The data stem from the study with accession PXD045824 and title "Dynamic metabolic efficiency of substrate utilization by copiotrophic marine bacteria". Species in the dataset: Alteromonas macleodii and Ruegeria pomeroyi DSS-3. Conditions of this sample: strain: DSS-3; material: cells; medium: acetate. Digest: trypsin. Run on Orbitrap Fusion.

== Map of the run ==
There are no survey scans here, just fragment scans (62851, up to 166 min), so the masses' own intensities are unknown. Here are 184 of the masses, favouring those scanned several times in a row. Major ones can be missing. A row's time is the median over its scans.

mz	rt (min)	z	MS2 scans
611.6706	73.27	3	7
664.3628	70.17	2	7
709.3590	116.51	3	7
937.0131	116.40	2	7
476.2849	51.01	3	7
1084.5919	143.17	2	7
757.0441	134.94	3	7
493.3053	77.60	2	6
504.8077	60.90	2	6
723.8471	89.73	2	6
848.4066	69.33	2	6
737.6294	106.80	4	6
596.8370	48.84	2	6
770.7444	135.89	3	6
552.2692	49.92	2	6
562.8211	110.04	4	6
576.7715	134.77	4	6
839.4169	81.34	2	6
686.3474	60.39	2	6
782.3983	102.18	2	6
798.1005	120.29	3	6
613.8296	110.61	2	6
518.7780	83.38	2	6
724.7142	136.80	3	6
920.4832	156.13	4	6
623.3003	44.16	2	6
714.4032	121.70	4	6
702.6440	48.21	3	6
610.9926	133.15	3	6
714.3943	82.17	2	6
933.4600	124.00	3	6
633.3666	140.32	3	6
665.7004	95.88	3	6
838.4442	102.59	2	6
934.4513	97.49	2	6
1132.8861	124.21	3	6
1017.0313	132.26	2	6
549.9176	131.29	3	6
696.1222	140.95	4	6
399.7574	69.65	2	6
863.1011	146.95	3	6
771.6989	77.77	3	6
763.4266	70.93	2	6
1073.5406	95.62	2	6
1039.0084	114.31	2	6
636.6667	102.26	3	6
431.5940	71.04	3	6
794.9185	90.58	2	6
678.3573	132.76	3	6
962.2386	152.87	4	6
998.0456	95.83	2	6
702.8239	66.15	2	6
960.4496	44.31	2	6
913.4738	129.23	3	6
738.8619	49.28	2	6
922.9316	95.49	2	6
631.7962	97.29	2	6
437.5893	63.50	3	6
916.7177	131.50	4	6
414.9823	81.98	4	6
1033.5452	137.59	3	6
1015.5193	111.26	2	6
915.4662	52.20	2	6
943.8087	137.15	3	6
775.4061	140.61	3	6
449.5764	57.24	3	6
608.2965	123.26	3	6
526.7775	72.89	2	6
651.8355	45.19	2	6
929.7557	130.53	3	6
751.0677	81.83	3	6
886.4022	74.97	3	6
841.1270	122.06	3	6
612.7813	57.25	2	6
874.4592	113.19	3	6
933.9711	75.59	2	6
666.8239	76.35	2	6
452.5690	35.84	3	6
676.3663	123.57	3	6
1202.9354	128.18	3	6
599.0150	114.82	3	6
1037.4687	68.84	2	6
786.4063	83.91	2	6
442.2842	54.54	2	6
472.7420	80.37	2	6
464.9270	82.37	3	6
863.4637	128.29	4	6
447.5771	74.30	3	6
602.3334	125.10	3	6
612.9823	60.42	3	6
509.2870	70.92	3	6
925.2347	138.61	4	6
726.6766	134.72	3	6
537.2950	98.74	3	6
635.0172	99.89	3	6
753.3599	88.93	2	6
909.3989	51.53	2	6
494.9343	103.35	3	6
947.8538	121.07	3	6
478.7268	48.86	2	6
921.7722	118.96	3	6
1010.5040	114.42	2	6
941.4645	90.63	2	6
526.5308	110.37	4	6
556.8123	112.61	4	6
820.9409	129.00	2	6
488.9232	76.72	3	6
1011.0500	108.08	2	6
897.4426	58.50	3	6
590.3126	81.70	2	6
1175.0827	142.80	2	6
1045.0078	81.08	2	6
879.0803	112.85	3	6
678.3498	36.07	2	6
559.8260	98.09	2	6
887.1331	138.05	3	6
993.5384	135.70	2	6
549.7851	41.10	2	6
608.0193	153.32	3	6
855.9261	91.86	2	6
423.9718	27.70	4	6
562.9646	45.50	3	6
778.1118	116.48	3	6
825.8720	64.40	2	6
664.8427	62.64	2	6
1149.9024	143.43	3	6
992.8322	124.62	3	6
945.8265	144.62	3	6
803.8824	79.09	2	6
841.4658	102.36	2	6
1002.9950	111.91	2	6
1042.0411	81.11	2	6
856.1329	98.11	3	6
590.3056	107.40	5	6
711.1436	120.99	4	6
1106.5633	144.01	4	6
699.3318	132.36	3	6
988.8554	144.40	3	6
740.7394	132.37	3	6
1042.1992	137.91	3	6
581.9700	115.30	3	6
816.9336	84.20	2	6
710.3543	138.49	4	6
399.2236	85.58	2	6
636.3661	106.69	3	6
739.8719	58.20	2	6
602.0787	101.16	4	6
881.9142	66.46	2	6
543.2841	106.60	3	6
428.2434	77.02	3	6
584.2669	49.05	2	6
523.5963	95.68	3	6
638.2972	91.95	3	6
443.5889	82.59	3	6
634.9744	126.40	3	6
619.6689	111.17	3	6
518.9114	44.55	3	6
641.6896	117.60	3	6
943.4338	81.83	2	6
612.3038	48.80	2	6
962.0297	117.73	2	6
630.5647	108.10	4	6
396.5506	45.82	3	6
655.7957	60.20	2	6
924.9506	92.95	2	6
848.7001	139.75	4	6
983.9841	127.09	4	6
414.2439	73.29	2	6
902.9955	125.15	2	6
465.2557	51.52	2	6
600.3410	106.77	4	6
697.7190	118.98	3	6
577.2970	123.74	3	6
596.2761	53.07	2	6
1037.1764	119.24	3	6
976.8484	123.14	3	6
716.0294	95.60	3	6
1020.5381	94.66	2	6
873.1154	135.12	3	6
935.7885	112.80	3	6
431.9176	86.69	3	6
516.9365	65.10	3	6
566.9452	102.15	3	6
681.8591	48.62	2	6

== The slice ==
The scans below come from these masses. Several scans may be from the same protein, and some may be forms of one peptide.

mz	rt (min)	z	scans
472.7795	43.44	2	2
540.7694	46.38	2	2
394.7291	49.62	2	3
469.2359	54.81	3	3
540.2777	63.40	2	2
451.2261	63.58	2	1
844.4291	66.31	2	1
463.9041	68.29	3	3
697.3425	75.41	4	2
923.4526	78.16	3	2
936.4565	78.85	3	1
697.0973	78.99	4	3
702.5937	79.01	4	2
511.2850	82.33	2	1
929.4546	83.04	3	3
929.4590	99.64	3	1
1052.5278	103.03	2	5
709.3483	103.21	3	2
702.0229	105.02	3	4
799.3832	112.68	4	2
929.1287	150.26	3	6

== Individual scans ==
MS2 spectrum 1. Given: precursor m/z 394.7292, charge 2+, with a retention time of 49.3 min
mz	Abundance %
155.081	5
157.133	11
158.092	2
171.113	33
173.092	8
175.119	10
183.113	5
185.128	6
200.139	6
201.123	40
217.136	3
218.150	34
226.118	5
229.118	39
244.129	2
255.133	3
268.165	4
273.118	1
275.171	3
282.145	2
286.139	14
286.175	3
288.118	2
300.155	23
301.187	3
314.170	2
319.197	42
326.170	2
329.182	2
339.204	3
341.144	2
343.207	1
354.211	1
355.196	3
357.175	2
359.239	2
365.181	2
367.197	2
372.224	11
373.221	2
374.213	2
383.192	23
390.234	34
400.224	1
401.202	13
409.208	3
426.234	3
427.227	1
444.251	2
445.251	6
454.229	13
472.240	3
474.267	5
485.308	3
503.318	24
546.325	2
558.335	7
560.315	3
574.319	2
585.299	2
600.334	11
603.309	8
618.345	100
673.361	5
Ranked matches: {"GIDLATAK": 0.99}
From: Chaperonin GroEL (groEL, Q5LV15)
Interpreted peaks: {"y6": 618.35, "y3": 319.20, "y2-NH3": 201.12, "internal-ID": 229.12, "y2": 218.15, "y4": 390.23, "b2": 171.11, "y5": 503.32, "internal-DLA": 300.16, "b3": 286.14, "internal-DLAT": 401.20, "y6-H2O": 600.33, "y4-H2O": 372.22, "internal-LA-CO": 157.13, "internal-AT": 173.09, "internal-LA": 185.13, "y2-H2O": 200.14, "internal-AT-H2O": 155.08, "internal-ATA-H2O": 226.12, "internal-LAT-H2O": 268.17, "internal-LAT": 286.18, "y5-H2O": 485.31, "y3-H2O": 301.19, "internal-ATA": 244.13}

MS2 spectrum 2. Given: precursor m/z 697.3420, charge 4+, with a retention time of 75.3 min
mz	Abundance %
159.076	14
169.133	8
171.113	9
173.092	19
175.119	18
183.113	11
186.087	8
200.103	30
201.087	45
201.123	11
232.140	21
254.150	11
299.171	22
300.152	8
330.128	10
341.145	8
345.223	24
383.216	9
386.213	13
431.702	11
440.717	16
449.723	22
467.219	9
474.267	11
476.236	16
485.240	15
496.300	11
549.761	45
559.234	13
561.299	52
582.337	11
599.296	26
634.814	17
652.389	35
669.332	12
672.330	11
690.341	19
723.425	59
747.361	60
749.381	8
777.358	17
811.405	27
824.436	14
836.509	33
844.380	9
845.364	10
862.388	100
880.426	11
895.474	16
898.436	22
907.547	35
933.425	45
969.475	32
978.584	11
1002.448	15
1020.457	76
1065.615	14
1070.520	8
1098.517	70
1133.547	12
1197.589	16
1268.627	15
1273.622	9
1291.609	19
Ranked matches: {"AASRPVNDSAEVAQVGTISAN(+0.98)GESEIGR": 0.99}
From: Chaperonin GroEL (groEL, Q5LV15)
Interpreted peaks: {"y8": 862.39, "y10": 1020.46, "b11": 1098.52, "y7": 747.36, "y5": 561.30, "b11 2+": 549.76, "y9": 933.43, "internal-AE": 201.09, "b10": 969.48, "internal-AQ": 200.10, "b8": 811.41, "b12 2+": 599.30, "y3": 345.22, "internal-VAQ": 299.17, "b9 2+": 449.72, "b9": 898.44, "y2": 232.14, "y6": 690.34, "y13": 1291.61, "internal-AE-CO": 173.09, "y1": 175.12, "b13 2+": 634.81, "b12": 1197.59, "b9-H2O 2+": 440.72, "b10-H2O 2+": 476.24, "y10-H2O": 1002.45, "b10 2+": 485.24, "b13": 1268.63, "internal-AS": 159.08, "b4": 386.21, "y11": 1133.55, "internal-IS-H2O": 183.11, "internal-IS": 201.12, "b6": 582.34, "y8 2+": 431.70, "y6-H2O": 672.33, "y4": 474.27, "b9-H2O": 880.43, "y8-NH3": 845.36, "internal-VA": 171.11, "y9 2+": 467.22, "y8-H2O": 844.38, "a11": 1070.52}

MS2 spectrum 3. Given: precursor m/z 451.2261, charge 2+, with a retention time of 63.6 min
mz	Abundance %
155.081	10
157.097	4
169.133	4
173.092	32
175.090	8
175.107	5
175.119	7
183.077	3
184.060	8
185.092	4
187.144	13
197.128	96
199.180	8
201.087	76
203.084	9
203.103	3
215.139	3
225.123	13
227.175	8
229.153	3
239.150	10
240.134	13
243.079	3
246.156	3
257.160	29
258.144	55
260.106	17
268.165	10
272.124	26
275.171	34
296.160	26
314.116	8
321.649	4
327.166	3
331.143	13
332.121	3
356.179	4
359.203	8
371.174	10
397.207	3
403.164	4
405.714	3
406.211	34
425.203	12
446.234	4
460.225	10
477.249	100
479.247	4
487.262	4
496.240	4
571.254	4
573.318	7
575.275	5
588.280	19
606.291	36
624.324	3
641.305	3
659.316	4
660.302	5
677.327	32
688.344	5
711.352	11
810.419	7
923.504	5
Ranked matches: {"(-17.03)-QIAEAMQK": 0.99}
From: Chaperonin GroEL (groEL, Q5LV15)
Interpreted peaks: {"y4": 477.25, "a2": 197.13, "internal-AE": 201.09, "y2-NH3": 258.14, "y5": 606.29, "y3": 406.21, "y2": 275.17, "y6": 677.33, "internal-AE-CO": 173.09, "y2-H2O": 257.16, "internal-AEA": 272.12, "b3": 296.16, "y5-H2O": 588.28, "internal-MQ": 260.11, "b2": 225.12, "internal-AMQ": 331.14, "b4": 425.20, "y4-NH3": 460.23, "a3": 268.17, "internal-AM": 203.08, "internal-AM-CO": 175.09, "y6-NH3": 660.30, "b5": 496.24, "y6-H2O": 659.32, "internal-AEAM": 403.16, "internal-AE-H2O": 183.08, "a4": 397.21}

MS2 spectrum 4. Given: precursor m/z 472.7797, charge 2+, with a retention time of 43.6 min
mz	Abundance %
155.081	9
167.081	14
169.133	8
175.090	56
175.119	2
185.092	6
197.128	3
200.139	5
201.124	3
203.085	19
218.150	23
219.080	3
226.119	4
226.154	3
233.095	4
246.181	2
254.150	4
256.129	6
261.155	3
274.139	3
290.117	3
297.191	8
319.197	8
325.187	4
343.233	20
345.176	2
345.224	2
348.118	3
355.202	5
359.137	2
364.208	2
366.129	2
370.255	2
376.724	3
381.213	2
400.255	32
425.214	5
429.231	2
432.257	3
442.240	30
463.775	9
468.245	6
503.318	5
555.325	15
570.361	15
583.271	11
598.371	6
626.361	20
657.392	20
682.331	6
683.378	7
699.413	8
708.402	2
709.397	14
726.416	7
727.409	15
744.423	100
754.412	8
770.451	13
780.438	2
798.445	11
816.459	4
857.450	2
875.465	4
Relative to scan 1, the neutral mass is about 156.10 Da heavier. The peaks in common include scan 1's y2, y3 and y5. Moved by the same mass: that scan's b3 to 442.24 (b4 here).
Ranked matches: {"RGIDLATAK": 0.99}
From: Chaperonin GroEL (groEL, Q5LV15)
Interpreted peaks: {"b4": 442.24, "y2": 218.15, "b6": 626.36, "b5": 555.33, "b7": 727.41, "b7-H2O": 709.40, "a8": 770.45, "b8": 798.45, "p-H2O 2+": 463.78, "a7": 699.41, "y3": 319.20, "y2-H2O": 200.14, "y5": 503.32, "b7-H2O 2+": 355.20, "b4-NH3": 425.21, "y2-NH3": 201.12, "b8-H2O": 780.44, "b7 2+": 364.21}
Probably co-isolated: AMSSVAGPVK (2+, m/z 473.75): b2 203.09, y2 246.18, b3 290.12, y3 343.23, y4 400.26, y6 570.36, y7 657.39, y8 744.42, y9 875.47

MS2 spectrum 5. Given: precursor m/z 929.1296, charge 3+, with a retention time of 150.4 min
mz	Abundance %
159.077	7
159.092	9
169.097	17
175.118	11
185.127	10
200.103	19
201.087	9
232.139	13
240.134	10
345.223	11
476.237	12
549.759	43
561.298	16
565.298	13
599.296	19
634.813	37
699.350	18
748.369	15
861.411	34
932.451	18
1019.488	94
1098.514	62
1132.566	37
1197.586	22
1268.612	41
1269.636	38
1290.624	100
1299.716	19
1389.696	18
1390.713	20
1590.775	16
Relative to scan 2, this peptide measures about 0.97 Da lighter. The peaks in common include that scan's b12, b12 2+, b13, b13 2+, y1, y2, y3 and y5. Shifted by that mass: that scan's y8 to 861.41, y9 to 932.45, y10 to 1019.49, y11 to 1132.57, y13 to 1290.62.
Ranked matches: {"AASRPVNDSAEVAQVGTISANGESEIGR": 0.90}
From: Chaperonin GroEL (groEL, Q5LV15)
Interpreted peaks: {"y13": 1290.62, "y10": 1019.49, "b11": 1098.51, "b11 2+": 549.76, "b13": 1268.61, "y25-H2O 2+": 1269.64, "b13 2+": 634.81, "y11": 1132.57, "y8": 861.41, "b12": 1197.59, "b12 2+": 599.30, "internal-AQ": 200.10, "y14": 1389.70, "y9": 932.45, "y5": 561.30, "b15 2+": 748.37, "y2": 232.14, "b6-NH3": 565.30, "b10-H2O 2+": 476.24, "y1": 175.12, "y3": 345.22, "internal-AE": 201.09, "internal-AS": 159.08}

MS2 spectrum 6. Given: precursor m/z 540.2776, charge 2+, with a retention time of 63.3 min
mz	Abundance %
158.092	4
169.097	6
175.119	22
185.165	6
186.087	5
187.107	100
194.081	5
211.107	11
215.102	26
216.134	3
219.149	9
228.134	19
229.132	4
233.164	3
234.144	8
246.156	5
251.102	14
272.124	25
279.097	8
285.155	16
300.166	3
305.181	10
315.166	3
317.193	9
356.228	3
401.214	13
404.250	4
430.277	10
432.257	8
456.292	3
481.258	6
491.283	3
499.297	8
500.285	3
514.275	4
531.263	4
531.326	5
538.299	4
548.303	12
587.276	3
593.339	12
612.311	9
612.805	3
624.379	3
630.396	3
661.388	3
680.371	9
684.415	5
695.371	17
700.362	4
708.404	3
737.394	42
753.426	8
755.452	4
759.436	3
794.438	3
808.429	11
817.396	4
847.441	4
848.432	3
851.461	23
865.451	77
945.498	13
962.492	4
Ranked matches: {"DVKFNTEAR": 0.75, "anything else": 0.25}
From: Chaperonin GroEL (groEL, Q5LV15), if the peptide is right
Interpreted peaks: {"a2": 187.11, "y7": 865.45, "b2": 215.10, "y1": 175.12, "y2": 246.16, "y2-NH3": 229.13, "y7-H2O": 847.44, "y1-NH3": 158.09, "p-H2O 2+": 531.26, "y7-NH3": 848.43, "b5-NH3": 587.28}
Probably co-isolated: RLSVPAELAGKPVQR (3+, m/z 540.99): b4 456.29, y4 499.30, b6 624.38, y6 684.42, b7 753.43, y7 755.45

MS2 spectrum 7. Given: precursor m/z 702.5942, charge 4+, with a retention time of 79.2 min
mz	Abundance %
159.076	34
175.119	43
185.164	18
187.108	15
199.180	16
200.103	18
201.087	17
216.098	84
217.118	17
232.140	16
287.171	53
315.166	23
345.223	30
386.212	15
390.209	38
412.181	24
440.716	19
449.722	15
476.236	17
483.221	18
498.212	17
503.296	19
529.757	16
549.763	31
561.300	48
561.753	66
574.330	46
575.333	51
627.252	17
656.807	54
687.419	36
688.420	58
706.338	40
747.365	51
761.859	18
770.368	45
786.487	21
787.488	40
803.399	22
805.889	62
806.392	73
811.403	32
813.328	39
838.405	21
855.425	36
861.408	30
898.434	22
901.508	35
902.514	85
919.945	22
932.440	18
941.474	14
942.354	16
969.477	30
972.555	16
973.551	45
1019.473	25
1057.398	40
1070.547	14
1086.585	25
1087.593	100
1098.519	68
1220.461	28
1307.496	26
Ranked matches: none found

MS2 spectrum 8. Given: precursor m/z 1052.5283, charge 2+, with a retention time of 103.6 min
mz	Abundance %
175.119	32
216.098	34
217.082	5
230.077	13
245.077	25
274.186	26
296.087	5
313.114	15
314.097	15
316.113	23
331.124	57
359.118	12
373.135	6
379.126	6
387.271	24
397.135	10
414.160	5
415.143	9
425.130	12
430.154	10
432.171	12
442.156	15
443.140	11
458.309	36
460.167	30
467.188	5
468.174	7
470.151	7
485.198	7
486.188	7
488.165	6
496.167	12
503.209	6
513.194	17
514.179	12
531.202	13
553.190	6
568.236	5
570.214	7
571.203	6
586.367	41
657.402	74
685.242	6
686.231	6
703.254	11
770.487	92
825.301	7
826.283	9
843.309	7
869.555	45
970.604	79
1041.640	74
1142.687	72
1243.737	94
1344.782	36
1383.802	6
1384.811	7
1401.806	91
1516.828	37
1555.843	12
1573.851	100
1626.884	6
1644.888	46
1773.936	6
Ranked matches: {"TNDEAGDGTTTATVLAQAIVR": 0.99}
From: Chaperonin GroEL (groEL, Q5LV15)
Interpreted peaks: {"y16": 1573.85, "y12": 1243.74, "y7": 770.49, "y14": 1401.81, "y9": 970.60, "y10": 1041.64, "y6": 657.40, "y11": 1142.69, "b3": 331.12, "y17": 1644.89, "y8": 869.56, "y5": 586.37, "y15": 1516.83, "y4": 458.31, "y13": 1344.78, "b2": 216.10, "y1": 175.12, "b4": 460.17, "y2": 274.19, "internal-DE": 245.08, "y3": 387.27, "internal-DEA": 316.11, "b5-H2O": 513.19, "b3-H2O": 313.11, "b4-H2O": 442.16, "b3-NH3": 314.10, "internal-ND": 230.08, "b5": 531.20, "a4": 432.17, "y16-H2O": 1555.84, "internal-NDE": 359.12, "b5-NH3": 514.18, "b4-NH3": 443.14, "b7": 703.25, "internal-NDEA": 430.15, "b9-H2O": 843.31, "y14-H2O M+1": 1384.81, "b6-H2O": 570.21, "y14-H2O": 1383.80, "a5": 503.21, "y17-H2O": 1626.88, "internal-DEAG": 373.14, "b7-NH3": 686.23, "y18": 1773.94, "b7-H2O": 685.24, "b6-NH3": 571.20, "internal-DE-CO": 217.08}

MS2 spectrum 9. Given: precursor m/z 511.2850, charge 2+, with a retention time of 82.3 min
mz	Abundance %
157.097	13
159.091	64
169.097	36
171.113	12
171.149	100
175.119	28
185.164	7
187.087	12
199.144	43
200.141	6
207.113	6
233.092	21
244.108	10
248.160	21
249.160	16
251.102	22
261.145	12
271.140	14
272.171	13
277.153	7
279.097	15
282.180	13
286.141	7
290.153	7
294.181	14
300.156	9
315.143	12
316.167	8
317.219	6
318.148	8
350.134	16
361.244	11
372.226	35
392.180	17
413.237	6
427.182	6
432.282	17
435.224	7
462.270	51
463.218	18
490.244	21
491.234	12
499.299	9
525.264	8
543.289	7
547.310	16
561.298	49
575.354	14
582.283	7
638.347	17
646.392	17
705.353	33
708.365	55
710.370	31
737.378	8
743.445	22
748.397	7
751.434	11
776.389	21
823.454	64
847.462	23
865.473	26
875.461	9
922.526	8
Ranked matches: {"GVNILADAVK plus a sodium ion in place of a proton (+21.982 Da), site not determined": 0.40, "anything else": 0.60}
From: Chaperonin GroEL (groEL, Q5LV15), if the peptide is right
Interpreted peaks: {"b7": 705.35, "y8": 865.47, "y8-H2O": 847.46, "b8": 776.39, "y6": 638.35, "b3": 271.14, "b2": 157.10, "y7": 751.43, "b9": 875.46, "y5": 525.26, "a8": 748.40, "y3": 317.22}

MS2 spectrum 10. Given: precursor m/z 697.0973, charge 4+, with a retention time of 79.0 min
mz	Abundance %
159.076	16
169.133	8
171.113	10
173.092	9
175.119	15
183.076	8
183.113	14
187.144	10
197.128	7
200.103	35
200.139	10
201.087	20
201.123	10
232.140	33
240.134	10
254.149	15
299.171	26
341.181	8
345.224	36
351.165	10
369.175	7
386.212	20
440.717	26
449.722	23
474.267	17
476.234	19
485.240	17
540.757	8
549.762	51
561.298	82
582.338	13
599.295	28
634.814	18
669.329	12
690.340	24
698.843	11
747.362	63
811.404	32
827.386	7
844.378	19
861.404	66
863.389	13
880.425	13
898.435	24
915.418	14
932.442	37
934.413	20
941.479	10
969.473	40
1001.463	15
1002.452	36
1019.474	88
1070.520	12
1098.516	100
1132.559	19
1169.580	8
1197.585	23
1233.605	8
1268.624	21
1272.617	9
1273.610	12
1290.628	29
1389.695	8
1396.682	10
The same neutral mass as scan 5, at another charge, but 71 min earlier. Shared peaks include that scan's y3, y5, y8, y9, y10, y11, y13 and y14.
Ranked matches: {"AASRPVNDSAEVAQVGTISANGESEIGR": 0.99}
From: Chaperonin GroEL (groEL, Q5LV15)
Interpreted peaks: {"b11": 1098.52, "y10": 1019.47, "y5": 561.30, "y8": 861.40, "y7": 747.36, "b11 2+": 549.76, "b10": 969.47, "y9": 932.44, "y10-NH3": 1002.45, "y3": 345.22, "internal-AQ": 200.10, "y2": 232.14, "b8": 811.40, "y13": 1290.63, "b12 2+": 599.30, "b9-H2O 2+": 440.72, "internal-VAQ": 299.17, "b9": 898.44, "y6": 690.34, "b9 2+": 449.72, "b12": 1197.59, "b13": 1268.62, "internal-AE": 201.09, "b4": 386.21, "y11": 1132.56, "y8-NH3": 844.38, "b10-H2O 2+": 476.23, "b13 2+": 634.81, "b10 2+": 485.24, "y4": 474.27, "internal-AS": 159.08, "y10-H2O": 1001.46, "y1": 175.12, "y9-NH3": 915.42, "internal-IS-H2O": 183.11, "b6": 582.34, "b9-H2O": 880.43, "a11": 1070.52, "y13-NH3": 1273.61, "b14 2+": 698.84, "b14": 1396.68, "a10": 941.48, "internal-IS": 201.12, "internal-VA": 171.11, "y13-H2O": 1272.62, "internal-AE-CO": 173.09, "y14": 1389.70, "internal-PV-CO": 169.13, "b11-H2O 2+": 540.76, "y12": 1233.61, "internal-AE-H2O": 183.08, "internal-PV": 197.13}

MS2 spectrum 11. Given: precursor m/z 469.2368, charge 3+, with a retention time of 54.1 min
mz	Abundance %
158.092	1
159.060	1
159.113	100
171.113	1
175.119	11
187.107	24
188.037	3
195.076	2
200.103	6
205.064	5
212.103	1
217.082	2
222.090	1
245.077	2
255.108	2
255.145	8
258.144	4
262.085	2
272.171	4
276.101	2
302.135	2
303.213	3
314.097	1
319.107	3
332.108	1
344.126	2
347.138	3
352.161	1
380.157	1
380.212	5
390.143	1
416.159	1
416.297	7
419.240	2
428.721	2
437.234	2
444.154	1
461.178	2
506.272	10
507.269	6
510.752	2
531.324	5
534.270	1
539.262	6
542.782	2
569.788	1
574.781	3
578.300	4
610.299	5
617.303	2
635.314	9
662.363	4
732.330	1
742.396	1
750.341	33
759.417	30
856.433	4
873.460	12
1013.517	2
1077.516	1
Ranked matches: {"SVAAGM(+15.99)NPMDLKR": 0.99}
From: Chaperonin GroEL (groEL, Q5LV15)
Interpreted peaks: {"a2": 159.11, "y6": 759.42, "b2": 187.11, "y7": 873.46, "y1": 175.12, "y3": 416.30, "internal-AAG": 200.10, "y9 2+": 539.26, "y4": 531.32, "internal-GM(+15.99)": 205.06, "y11 2+": 610.30, "y6 2+": 380.21, "y7-NH3": 856.43, "b3": 258.14, "y11-CH4SO 2+": 578.30, "y5": 662.36, "y10 2+": 574.78, "internal-AAGM(+15.99)": 347.14, "internal-GM(+15.99)N": 319.11, "y2": 303.21, "internal-AGM(+15.99)": 276.10, "y10-CH4SO 2+": 542.78, "y7 2+": 437.23, "y9-CH4SO": 1013.52, "internal-PMD": 344.13, "y8 2+": 510.75, "internal-M(+15.99)N": 262.09, "y7-NH3 2+": 428.72, "y9": 1077.52, "internal-NP": 212.10, "y6-NH3": 742.40, "y1-NH3": 158.09, "internal-AGM(+15.99)N": 390.14, "internal-VA": 171.11, "internal-GM(+15.99)NP": 416.16}
Probably co-isolated: SVDESFPR (2+, m/z 468.72): y2 272.17, b3 302.14, y3 419.24, y4 506.27, y5 635.31, y6 750.34

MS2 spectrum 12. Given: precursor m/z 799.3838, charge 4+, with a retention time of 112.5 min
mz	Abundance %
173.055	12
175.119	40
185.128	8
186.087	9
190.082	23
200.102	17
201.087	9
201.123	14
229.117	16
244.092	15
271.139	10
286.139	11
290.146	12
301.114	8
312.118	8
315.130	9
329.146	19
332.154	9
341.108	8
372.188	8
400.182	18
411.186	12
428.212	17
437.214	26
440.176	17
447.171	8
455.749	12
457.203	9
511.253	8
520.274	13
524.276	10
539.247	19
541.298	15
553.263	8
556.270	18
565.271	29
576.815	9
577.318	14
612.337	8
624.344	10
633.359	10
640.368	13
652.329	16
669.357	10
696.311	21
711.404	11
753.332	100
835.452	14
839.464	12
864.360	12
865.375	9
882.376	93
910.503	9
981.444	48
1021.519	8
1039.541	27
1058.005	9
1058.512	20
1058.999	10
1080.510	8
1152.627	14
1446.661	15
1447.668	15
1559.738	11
Ranked matches: {"VGNEGVITVEENKGLETETDVVEGMQFDR": 0.99}
From: Chaperonin GroEL (groEL, Q5LV15)
Interpreted peaks: {"y6": 753.33, "y7": 882.38, "y8": 981.44, "y1": 175.12, "y4": 565.27, "y3": 437.21, "y5": 696.31, "b20 2+ M+1": 1058.51, "b6-NH3": 539.25, "b6": 556.27, "b4": 400.18, "b5-NH3": 440.18, "internal-VE": 229.12, "b7-NH3": 652.33, "internal-NE": 244.09, "internal-TV": 201.12, "y7-H2O": 864.36, "y2": 290.15, "internal-EGV": 286.14, "b3": 271.14, "b7": 669.36, "b5": 457.20, "b20 2+": 1058.01, "internal-GNE": 301.11, "a4": 372.19, "y9": 1080.51, "internal-TETD": 447.17}
Probably co-isolated: QAEVIVAQAELIAANG (2+, m/z 798.93): y2 190.08, b2 200.10, b3 329.15, y4 332.15, b4 428.21, b5 541.30, b6 640.37, b7 711.40, b8 839.46, b9 910.50, b10 1039.54, b11 1152.63

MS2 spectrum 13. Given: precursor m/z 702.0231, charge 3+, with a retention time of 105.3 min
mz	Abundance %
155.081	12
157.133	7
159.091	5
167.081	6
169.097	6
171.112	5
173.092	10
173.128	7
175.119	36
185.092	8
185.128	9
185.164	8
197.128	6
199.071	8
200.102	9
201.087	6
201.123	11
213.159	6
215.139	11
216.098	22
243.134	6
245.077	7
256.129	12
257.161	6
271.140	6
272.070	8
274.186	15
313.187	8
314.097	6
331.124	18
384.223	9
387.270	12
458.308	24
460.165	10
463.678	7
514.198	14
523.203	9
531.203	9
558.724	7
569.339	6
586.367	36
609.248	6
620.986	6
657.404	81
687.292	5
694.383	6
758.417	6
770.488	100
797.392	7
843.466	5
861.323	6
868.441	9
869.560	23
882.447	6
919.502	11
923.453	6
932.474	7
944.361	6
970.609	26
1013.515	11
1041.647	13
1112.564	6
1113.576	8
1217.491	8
Same neutral mass as scan 8, at another charge, but 2 min later. The peaks in common include scan 8's y3, y4, y5, y6, y7, y8, y9 and y10.
Ranked matches: {"TNDEAGDGTTTATVLAQAIVR": 0.99}
From: Chaperonin GroEL (groEL, Q5LV15)
Interpreted peaks: {"y7": 770.49, "y6": 657.40, "y5": 586.37, "y1": 175.12, "y9": 970.61, "y4": 458.31, "y8": 869.56, "b2": 216.10, "b3": 331.12, "y2": 274.19, "y10": 1041.65, "y3": 387.27, "internal-TA-H2O": 155.08, "internal-TV": 201.12, "b4": 460.17, "internal-TA": 173.09, "internal-AQ": 200.10, "internal-LA": 185.13, "internal-LAQA": 384.22, "b5": 531.20, "internal-VL-CO": 185.16, "internal-LAQ": 313.19, "b2-NH3": 199.07, "b13-H2O": 1217.49, "internal-LA-CO": 157.13, "internal-DE": 245.08, "internal-TV-CO": 173.13, "y2-NH3": 257.16, "b3-NH3": 314.10, "internal-VL": 213.16, "y5-NH3": 569.34, "b9": 861.32, "internal-AQA": 271.14, "internal-EA": 201.09, "b10-H2O": 944.36}

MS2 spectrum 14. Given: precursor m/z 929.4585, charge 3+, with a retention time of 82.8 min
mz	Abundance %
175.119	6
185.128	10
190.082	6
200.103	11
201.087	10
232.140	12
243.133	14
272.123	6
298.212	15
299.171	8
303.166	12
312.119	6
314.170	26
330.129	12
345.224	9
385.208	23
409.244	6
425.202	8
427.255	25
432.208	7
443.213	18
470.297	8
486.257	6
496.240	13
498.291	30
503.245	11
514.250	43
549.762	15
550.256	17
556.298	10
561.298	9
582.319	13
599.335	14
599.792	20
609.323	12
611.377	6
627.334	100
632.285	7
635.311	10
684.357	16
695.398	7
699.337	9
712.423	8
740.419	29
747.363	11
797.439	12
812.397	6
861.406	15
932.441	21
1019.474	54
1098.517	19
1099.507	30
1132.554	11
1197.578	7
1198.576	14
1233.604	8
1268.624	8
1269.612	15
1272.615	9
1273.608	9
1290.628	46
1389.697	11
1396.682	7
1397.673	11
Same neutral mass as scan 2, at another charge, but 7 min later. A modification may sit on another residue here, which would move the fragments between the two sites. Shared peaks include scan 2's y1, y2, y3, y5 and y7.
Ranked matches: {"AASRPVN(+0.98)DSAEVAQVGTISANGESEIGR": 0.85, "anything else": 0.15}
From: Chaperonin GroEL (groEL, Q5LV15)
Interpreted peaks: {"y10": 1019.47, "y13": 1290.63, "b11": 1099.51, "y9": 932.44, "b12 2+": 599.79, "b11 2+": 550.26, "y8": 861.41, "b13": 1269.61, "b12": 1198.58, "internal-VN(+0.98)D": 330.13, "y2": 232.14, "y11": 1132.55, "b14": 1397.67, "y7": 747.36, "y14": 1389.70, "b13 2+": 635.31, "y3": 345.22, "y13-NH3": 1273.61, "b14 2+": 699.34, "y13-H2O": 1272.62, "y5": 561.30, "y12": 1233.60, "internal-VAQ": 299.17, "b8": 812.40, "y1": 175.12}

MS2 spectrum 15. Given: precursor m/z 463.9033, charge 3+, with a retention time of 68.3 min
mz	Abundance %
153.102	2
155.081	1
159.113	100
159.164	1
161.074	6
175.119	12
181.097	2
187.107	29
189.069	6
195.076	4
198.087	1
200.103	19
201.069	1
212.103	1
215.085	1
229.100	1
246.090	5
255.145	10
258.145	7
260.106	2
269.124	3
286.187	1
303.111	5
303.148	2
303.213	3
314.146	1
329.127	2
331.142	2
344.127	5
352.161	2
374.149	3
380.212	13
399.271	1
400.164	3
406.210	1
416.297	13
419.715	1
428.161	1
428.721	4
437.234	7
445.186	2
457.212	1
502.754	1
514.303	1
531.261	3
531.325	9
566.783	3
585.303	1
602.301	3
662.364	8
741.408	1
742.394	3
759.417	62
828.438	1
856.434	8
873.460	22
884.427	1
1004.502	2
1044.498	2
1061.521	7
Relative to scan 11, this peptide measures about 16.00 Da lighter. The peaks in common include that scan's y2, y3, y4, y5, y6, y6 2+, y7 and y7 2+. Shifted by that mass, divided by the ion's charge: scan 11's y8 2+ to 502.75, y9 to 1061.52, y9 2+ to 531.26, y10 2+ to 566.78, y11 2+ to 602.30.
Ranked matches: {"SVAAGMNPMDLKR": 0.99}
From: Chaperonin GroEL (groEL, Q5LV15)
Interpreted peaks: {"a2": 159.11, "y6": 759.42, "b2": 187.11, "y7": 873.46, "internal-AAG": 200.10, "y6 2+": 380.21, "y3": 416.30, "y1": 175.12, "y4": 531.33, "y5": 662.36, "y7-NH3": 856.43, "y9": 1061.52, "b3": 258.15, "y7 2+": 437.23, "internal-GM-CO": 161.07, "internal-GM": 189.07, "internal-GMN": 303.11, "internal-MN": 246.09, "internal-PMD": 344.13, "y7-NH3 2+": 428.72, "y10 2+": 566.78, "y9 2+": 531.26, "y6-NH3": 742.39, "y11 2+": 602.30, "y2": 303.21, "internal-AGMN": 374.15, "internal-GMNP": 400.16, "y8": 1004.50, "y9-NH3": 1044.50, "internal-AGM": 260.11, "internal-AAGM": 331.14, "internal-PM": 229.10, "y6-H2O": 741.41, "internal-PMDL": 457.21, "y3-NH3": 399.27, "y8 2+": 502.75, "internal-PMDLK": 585.30, "internal-NP": 212.10, "y2-NH3": 286.19, "y4-NH3": 514.30}

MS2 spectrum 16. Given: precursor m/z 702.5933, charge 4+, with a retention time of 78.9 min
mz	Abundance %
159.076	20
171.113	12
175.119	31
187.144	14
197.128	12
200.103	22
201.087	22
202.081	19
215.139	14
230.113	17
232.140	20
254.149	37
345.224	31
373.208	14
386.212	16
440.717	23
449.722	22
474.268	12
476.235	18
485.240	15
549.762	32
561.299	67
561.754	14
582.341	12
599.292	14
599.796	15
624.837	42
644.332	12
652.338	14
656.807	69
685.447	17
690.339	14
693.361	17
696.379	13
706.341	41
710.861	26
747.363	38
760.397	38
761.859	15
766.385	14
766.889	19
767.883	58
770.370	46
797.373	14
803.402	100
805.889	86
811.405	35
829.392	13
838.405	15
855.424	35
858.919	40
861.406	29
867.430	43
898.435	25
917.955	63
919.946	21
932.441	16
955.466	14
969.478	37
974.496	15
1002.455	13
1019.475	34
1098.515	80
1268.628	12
Ranked matches: no reliable match

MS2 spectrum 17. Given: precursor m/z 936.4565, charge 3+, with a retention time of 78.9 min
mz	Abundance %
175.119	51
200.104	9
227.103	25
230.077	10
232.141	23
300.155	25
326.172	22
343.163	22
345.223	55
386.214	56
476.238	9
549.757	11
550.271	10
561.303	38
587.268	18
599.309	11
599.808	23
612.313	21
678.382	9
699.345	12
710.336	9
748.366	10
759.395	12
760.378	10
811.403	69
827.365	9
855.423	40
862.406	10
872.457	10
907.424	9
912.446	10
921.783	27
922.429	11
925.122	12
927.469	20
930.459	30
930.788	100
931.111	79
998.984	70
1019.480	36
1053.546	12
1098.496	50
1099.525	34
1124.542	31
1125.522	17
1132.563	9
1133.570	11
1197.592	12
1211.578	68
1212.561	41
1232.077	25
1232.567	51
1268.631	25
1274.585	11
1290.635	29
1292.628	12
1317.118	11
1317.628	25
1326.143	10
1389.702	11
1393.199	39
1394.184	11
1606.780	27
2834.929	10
Ranked matches: unassigned

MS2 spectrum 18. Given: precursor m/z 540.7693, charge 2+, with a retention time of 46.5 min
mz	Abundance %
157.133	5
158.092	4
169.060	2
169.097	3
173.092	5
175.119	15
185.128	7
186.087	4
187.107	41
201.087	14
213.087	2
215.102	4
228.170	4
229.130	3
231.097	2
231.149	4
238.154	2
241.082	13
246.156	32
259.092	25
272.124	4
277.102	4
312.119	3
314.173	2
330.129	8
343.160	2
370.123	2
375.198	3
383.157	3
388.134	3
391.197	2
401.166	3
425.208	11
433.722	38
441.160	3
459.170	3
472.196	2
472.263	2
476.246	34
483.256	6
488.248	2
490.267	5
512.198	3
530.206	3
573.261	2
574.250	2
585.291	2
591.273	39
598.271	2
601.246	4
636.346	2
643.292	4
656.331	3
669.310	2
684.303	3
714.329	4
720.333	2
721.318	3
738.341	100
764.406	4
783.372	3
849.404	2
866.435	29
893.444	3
Ranked matches: {"DVKFN(+0.98)TEAR": 0.99}
From: Chaperonin GroEL (groEL, Q5LV15)
Interpreted peaks: {"y6": 738.34, "a2": 187.11, "y5": 591.27, "y7 2+": 433.72, "y4": 476.25, "y2": 246.16, "y7": 866.44, "y1": 175.12, "internal-EA": 201.09, "y7-NH3 2+": 425.21, "y8 2+": 483.26, "b4": 490.27, "internal-EA-CO": 173.09, "y1-NH3": 158.09, "b2": 215.10, "internal-VK": 228.17, "y2-NH3": 229.13, "y6-NH3": 721.32, "y3": 375.20, "internal-KFN(+0.98)": 391.20, "y6-H2O": 720.33, "y7-NH3": 849.40, "y5-H2O": 573.26, "internal-TE-H2O": 213.09, "internal-TE": 231.10, "y5-NH3": 574.25}

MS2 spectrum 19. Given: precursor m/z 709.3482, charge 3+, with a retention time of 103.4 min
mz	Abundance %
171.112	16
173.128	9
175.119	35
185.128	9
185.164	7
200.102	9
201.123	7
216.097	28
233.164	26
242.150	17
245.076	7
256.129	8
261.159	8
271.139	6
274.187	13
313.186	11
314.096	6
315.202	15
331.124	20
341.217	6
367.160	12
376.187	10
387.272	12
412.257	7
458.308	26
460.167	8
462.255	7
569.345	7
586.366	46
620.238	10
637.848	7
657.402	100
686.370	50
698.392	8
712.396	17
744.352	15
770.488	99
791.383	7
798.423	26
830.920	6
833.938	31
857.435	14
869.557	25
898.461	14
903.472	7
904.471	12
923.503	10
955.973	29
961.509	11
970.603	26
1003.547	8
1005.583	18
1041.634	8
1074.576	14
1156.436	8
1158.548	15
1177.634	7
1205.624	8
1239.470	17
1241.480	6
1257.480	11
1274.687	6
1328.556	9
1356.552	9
Relative to scan 13, this peptide measures about 21.98 Da heavier. The peaks in common include scan 13's y3, y4, y5, y6, y7, y8, y9 and y10.
Ranked matches: {"TNDEAGDGTTTATVLAQAIVR plus a sodium ion in place of a proton (+21.982 Da), site not determined": 0.90}
From: Chaperonin GroEL (groEL, Q5LV15)
Interpreted peaks: {"y6": 657.40, "y7": 770.49, "y5": 586.37, "y1": 175.12, "y17 2+": 833.94, "y19 2+": 955.97, "b2": 216.10, "y4": 458.31, "y9": 970.60, "y16 2+": 798.42, "y8": 869.56, "b3": 331.12, "b13-H2O": 1239.47, "y18 2+": 898.46, "y2": 274.19, "y3": 387.27, "internal-LAQ": 313.19, "b13": 1257.48, "internal-TV-CO": 173.13, "a14": 1328.56, "b14": 1356.55, "internal-AQ": 200.10, "internal-LA": 185.13, "b12": 1156.44, "y10": 1041.63, "b4": 460.17, "internal-TV": 201.12, "internal-VLAQ": 412.26, "internal-DE": 245.08, "y5-NH3": 569.35, "internal-AQA": 271.14, "b3-NH3": 314.10}

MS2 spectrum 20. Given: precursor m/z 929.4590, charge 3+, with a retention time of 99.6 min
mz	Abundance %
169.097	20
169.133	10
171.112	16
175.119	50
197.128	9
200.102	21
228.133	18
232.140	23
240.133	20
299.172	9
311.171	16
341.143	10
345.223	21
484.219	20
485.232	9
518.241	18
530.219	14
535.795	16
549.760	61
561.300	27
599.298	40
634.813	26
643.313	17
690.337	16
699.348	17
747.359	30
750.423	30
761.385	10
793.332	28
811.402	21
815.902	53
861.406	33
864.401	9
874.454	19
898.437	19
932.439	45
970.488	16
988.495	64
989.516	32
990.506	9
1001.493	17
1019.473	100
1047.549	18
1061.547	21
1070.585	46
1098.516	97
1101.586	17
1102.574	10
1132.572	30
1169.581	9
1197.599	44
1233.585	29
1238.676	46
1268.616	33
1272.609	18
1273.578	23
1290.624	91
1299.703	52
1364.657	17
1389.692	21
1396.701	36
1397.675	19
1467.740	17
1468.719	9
Ranked matches: {"AASRPVNDSAEVAQVGTISANGESEIGR isolated at M+1": 0.65, "AASRPVNDSAEVAQ(+0.98)VGTISANGESEIGR": 0.25}
From: Chaperonin GroEL (groEL, Q5LV15)
Interpreted peaks, taking the likeliest candidate: {"y10": 1019.47, "b11": 1098.52, "y13": 1290.62, "b11 2+": 549.76, "y1": 175.12, "y9": 932.44, "b12 2+": 599.30, "y8": 861.41, "b13": 1268.62, "y7": 747.36, "y5": 561.30, "b13 2+": 634.81, "y2": 232.14, "internal-AQ": 200.10, "y3": 345.22, "y14": 1389.69, "b8": 811.40, "b9": 898.44, "internal-QV": 228.13, "y13-H2O": 1272.61, "internal-PVN": 311.17, "internal-VA": 171.11, "y6": 690.34, "internal-PV-CO": 169.13, "internal-PV": 197.13, "internal-VAQ": 299.17, "b10 2+": 485.23}

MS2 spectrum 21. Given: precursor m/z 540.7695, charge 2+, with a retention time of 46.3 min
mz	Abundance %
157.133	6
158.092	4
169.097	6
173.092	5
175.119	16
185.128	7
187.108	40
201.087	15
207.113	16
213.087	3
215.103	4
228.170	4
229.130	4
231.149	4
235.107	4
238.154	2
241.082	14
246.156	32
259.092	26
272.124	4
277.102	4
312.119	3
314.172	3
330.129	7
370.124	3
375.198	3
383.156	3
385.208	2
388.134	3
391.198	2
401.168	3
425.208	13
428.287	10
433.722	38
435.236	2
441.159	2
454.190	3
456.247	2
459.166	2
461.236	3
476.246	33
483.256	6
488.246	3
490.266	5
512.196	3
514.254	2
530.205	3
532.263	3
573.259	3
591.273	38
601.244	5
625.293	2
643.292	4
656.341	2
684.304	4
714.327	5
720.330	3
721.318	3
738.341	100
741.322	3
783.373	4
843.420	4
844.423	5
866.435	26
Same precursor as scan 18 and at about the same time. Recurring here: that scan's y2, y3, y4, y5, y6, y7, y7 2+ and y8 2+.
Ranked matches: {"DVKFN(+0.98)TEAR": 0.99}
From: Chaperonin GroEL (groEL, Q5LV15)
Interpreted peaks: {"y6": 738.34, "a2": 187.11, "y7 2+": 433.72, "y5": 591.27, "y4": 476.25, "y2": 246.16, "y7": 866.44, "y1": 175.12, "internal-EA": 201.09, "y7-NH3 2+": 425.21, "y8 2+": 483.26, "b4": 490.27, "internal-EA-CO": 173.09, "internal-VK": 228.17, "y2-NH3": 229.13, "b2": 215.10, "y1-NH3": 158.09, "y6-NH3": 721.32, "y5-H2O": 573.26, "y6-H2O": 720.33, "y3": 375.20, "internal-KFN(+0.98)": 391.20}

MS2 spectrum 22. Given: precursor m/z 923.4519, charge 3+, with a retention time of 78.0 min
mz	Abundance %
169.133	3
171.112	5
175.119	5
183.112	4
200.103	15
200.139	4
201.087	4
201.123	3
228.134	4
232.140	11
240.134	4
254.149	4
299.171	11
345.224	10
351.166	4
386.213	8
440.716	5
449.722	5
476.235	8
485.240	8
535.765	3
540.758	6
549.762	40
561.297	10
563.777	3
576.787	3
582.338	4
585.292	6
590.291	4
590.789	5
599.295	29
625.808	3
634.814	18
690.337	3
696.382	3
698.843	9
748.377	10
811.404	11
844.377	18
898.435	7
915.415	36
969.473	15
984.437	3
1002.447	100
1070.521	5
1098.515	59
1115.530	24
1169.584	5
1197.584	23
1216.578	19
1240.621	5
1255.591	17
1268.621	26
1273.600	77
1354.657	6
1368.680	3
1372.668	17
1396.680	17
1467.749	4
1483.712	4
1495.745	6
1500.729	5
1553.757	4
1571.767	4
Relative to scan 10, this peptide measures about 17.03 Da lighter. Recurring here: that scan's b13 2+, b14, b14 2+, y1, y2, y3, y5 and y6. Shifted by that mass: scan 10's y8 to 844.38, y9 to 915.42, y10 to 1002.45, y11 to 1115.53, y12 to 1216.58.
Ranked matches: {"AASRPVNDSAEVAQVGTISAN(-17.03)GESEIGR": 0.75, "anything else": 0.25}
From: Chaperonin GroEL (groEL, Q5LV15), if the peptide is right
Interpreted peaks: {"y10": 1002.45, "y13": 1273.60, "b11": 1098.52, "b11 2+": 549.76, "y9": 915.42, "b12 2+": 599.30, "b13": 1268.62, "y11": 1115.53, "b12": 1197.58, "y12": 1216.58, "y8": 844.38, "b13 2+": 634.81, "y14": 1372.67, "b14": 1396.68, "y13-H2O": 1255.59, "internal-AQ": 200.10, "b10": 969.47, "b8": 811.40, "internal-VAQ": 299.17, "y2": 232.14, "y5": 561.30, "b15 2+": 748.38, "y3": 345.22, "b14 2+": 698.84, "b10-H2O 2+": 476.24, "b4": 386.21, "b10 2+": 485.24, "b9": 898.44, "y14-H2O": 1354.66, "b15": 1495.75, "b11-H2O 2+": 540.76, "b9 2+": 449.72, "y15": 1500.73, "a11": 1070.52, "a13": 1240.62, "internal-VA": 171.11, "b9-H2O 2+": 440.72, "a12": 1169.58, "b12-H2O 2+ M+1": 590.79, "y1": 175.12, "y16": 1571.77, "y15-NH3": 1483.71, "internal-QV-CO": 200.14, "b12-H2O 2+": 590.29, "a15": 1467.75, "internal-AE": 201.09, "y16-H2O": 1553.76, "b6": 582.34, "internal-QV": 228.13, "internal-IS-H2O": 183.11, "a14": 1368.68, "b13-H2O 2+": 625.81, "internal-IS": 201.12, "y10-H2O": 984.44, "y6": 690.34, "b7": 696.38}

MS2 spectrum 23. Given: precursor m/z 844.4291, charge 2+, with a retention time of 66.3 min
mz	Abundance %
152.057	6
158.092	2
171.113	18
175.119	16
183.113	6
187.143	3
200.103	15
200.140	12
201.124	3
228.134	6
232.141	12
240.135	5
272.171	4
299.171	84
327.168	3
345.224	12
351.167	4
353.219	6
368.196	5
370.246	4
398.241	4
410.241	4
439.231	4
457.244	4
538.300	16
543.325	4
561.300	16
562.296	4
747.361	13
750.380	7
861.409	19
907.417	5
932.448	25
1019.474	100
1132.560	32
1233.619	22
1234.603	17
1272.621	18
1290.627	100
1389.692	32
Relative to scan 10, this peptide measures about 1097.52 Da lighter. Recurring here: scan 10's y7, y8, y9, y10, y11, y12, y13 and y14. Shifted by that mass: that scan's b13 to 171.11 (b2 here), b14 to 299.17 (b3 here).
Ranked matches: {"VAQVGTISANGESEIGR": 0.99}
From: Chaperonin GroEL (groEL, Q5LV15)
Interpreted peaks: {"y10": 1019.47, "y13": 1290.63, "b3": 299.17, "y11": 1132.56, "y14": 1389.69, "y9": 932.45, "y12": 1233.62, "y8": 861.41, "y13-H2O": 1272.62, "b2": 171.11, "y1": 175.12, "b6-H2O": 538.30, "y5": 561.30, "internal-AQ": 200.10, "y7": 747.36, "y2": 232.14, "internal-QV-CO": 200.14, "y3": 345.22, "y15-H2O 2+": 750.38, "internal-IS-H2O": 183.11, "internal-QV": 228.13, "a4": 370.25, "b4": 398.24, "y4-NH3": 457.24, "internal-IS": 201.12, "y1-NH3": 158.09}

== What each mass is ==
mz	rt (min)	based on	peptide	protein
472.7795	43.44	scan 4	RGIDLATAK	groEL
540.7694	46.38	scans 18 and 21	DVKFN(+0.98)TEAR	groEL
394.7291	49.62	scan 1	GIDLATAK	groEL
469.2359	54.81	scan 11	SVAAGM(+15.99)NPMDLKR	groEL
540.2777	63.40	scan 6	DVKFNTEAR (uncertain)	groEL, if the peptide is right
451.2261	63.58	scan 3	(-17.03)-QIAEAMQK	groEL
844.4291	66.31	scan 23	VAQVGTISANGESEIGR	groEL
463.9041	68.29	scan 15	SVAAGMNPMDLKR	groEL
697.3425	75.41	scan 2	AASRPVNDSAEVAQVGTISAN(+0.98)GESEIGR	groEL
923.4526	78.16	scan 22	AASRPVNDSAEVAQVGTISAN(-17.03)GESEIGR (uncertain)	groEL, if the peptide is right
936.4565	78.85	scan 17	unlabelled	-
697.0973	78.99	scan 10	AASRPVNDSAEVAQVGTISANGESEIGR	groEL
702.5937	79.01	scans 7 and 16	unlabelled	-
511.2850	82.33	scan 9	GVNILADAVK, carrying a sodium ion in place of a proton (+21.982 Da) at an undetermined site (only a guess)	groEL, if the peptide is right
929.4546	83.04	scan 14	AASRPVN(+0.98)DSAEVAQVGTISANGESEIGR	groEL
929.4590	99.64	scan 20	AASRPVNDSAEVAQVGTISANGESEIGR isolated at M+1 (uncertain)	groEL
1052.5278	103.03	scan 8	TNDEAGDGTTTATVLAQAIVR	groEL
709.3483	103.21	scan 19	TNDEAGDGTTTATVLAQAIVR, carrying a sodium ion in place of a proton (+21.982 Da) at an undetermined site	groEL
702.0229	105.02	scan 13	TNDEAGDGTTTATVLAQAIVR	groEL
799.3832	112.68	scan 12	VGNEGVITVEENKGLETETDVVEGMQFDR	groEL
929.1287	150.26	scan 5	AASRPVNDSAEVAQVGTISANGESEIGR	groEL

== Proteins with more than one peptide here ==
- Scans 1, 2, 3, 4, 5, 8, 10, 11, 12, 13, 14, 15, 18, 19, 20, 21 and 23: 9 peptides of Chaperonin GroEL (groEL, Q5LV15). These scans cover residues 5-13, 81-101, 106-126 and 133-197 of its 546 residues. Scans 6, 9 and 22 may belong here too.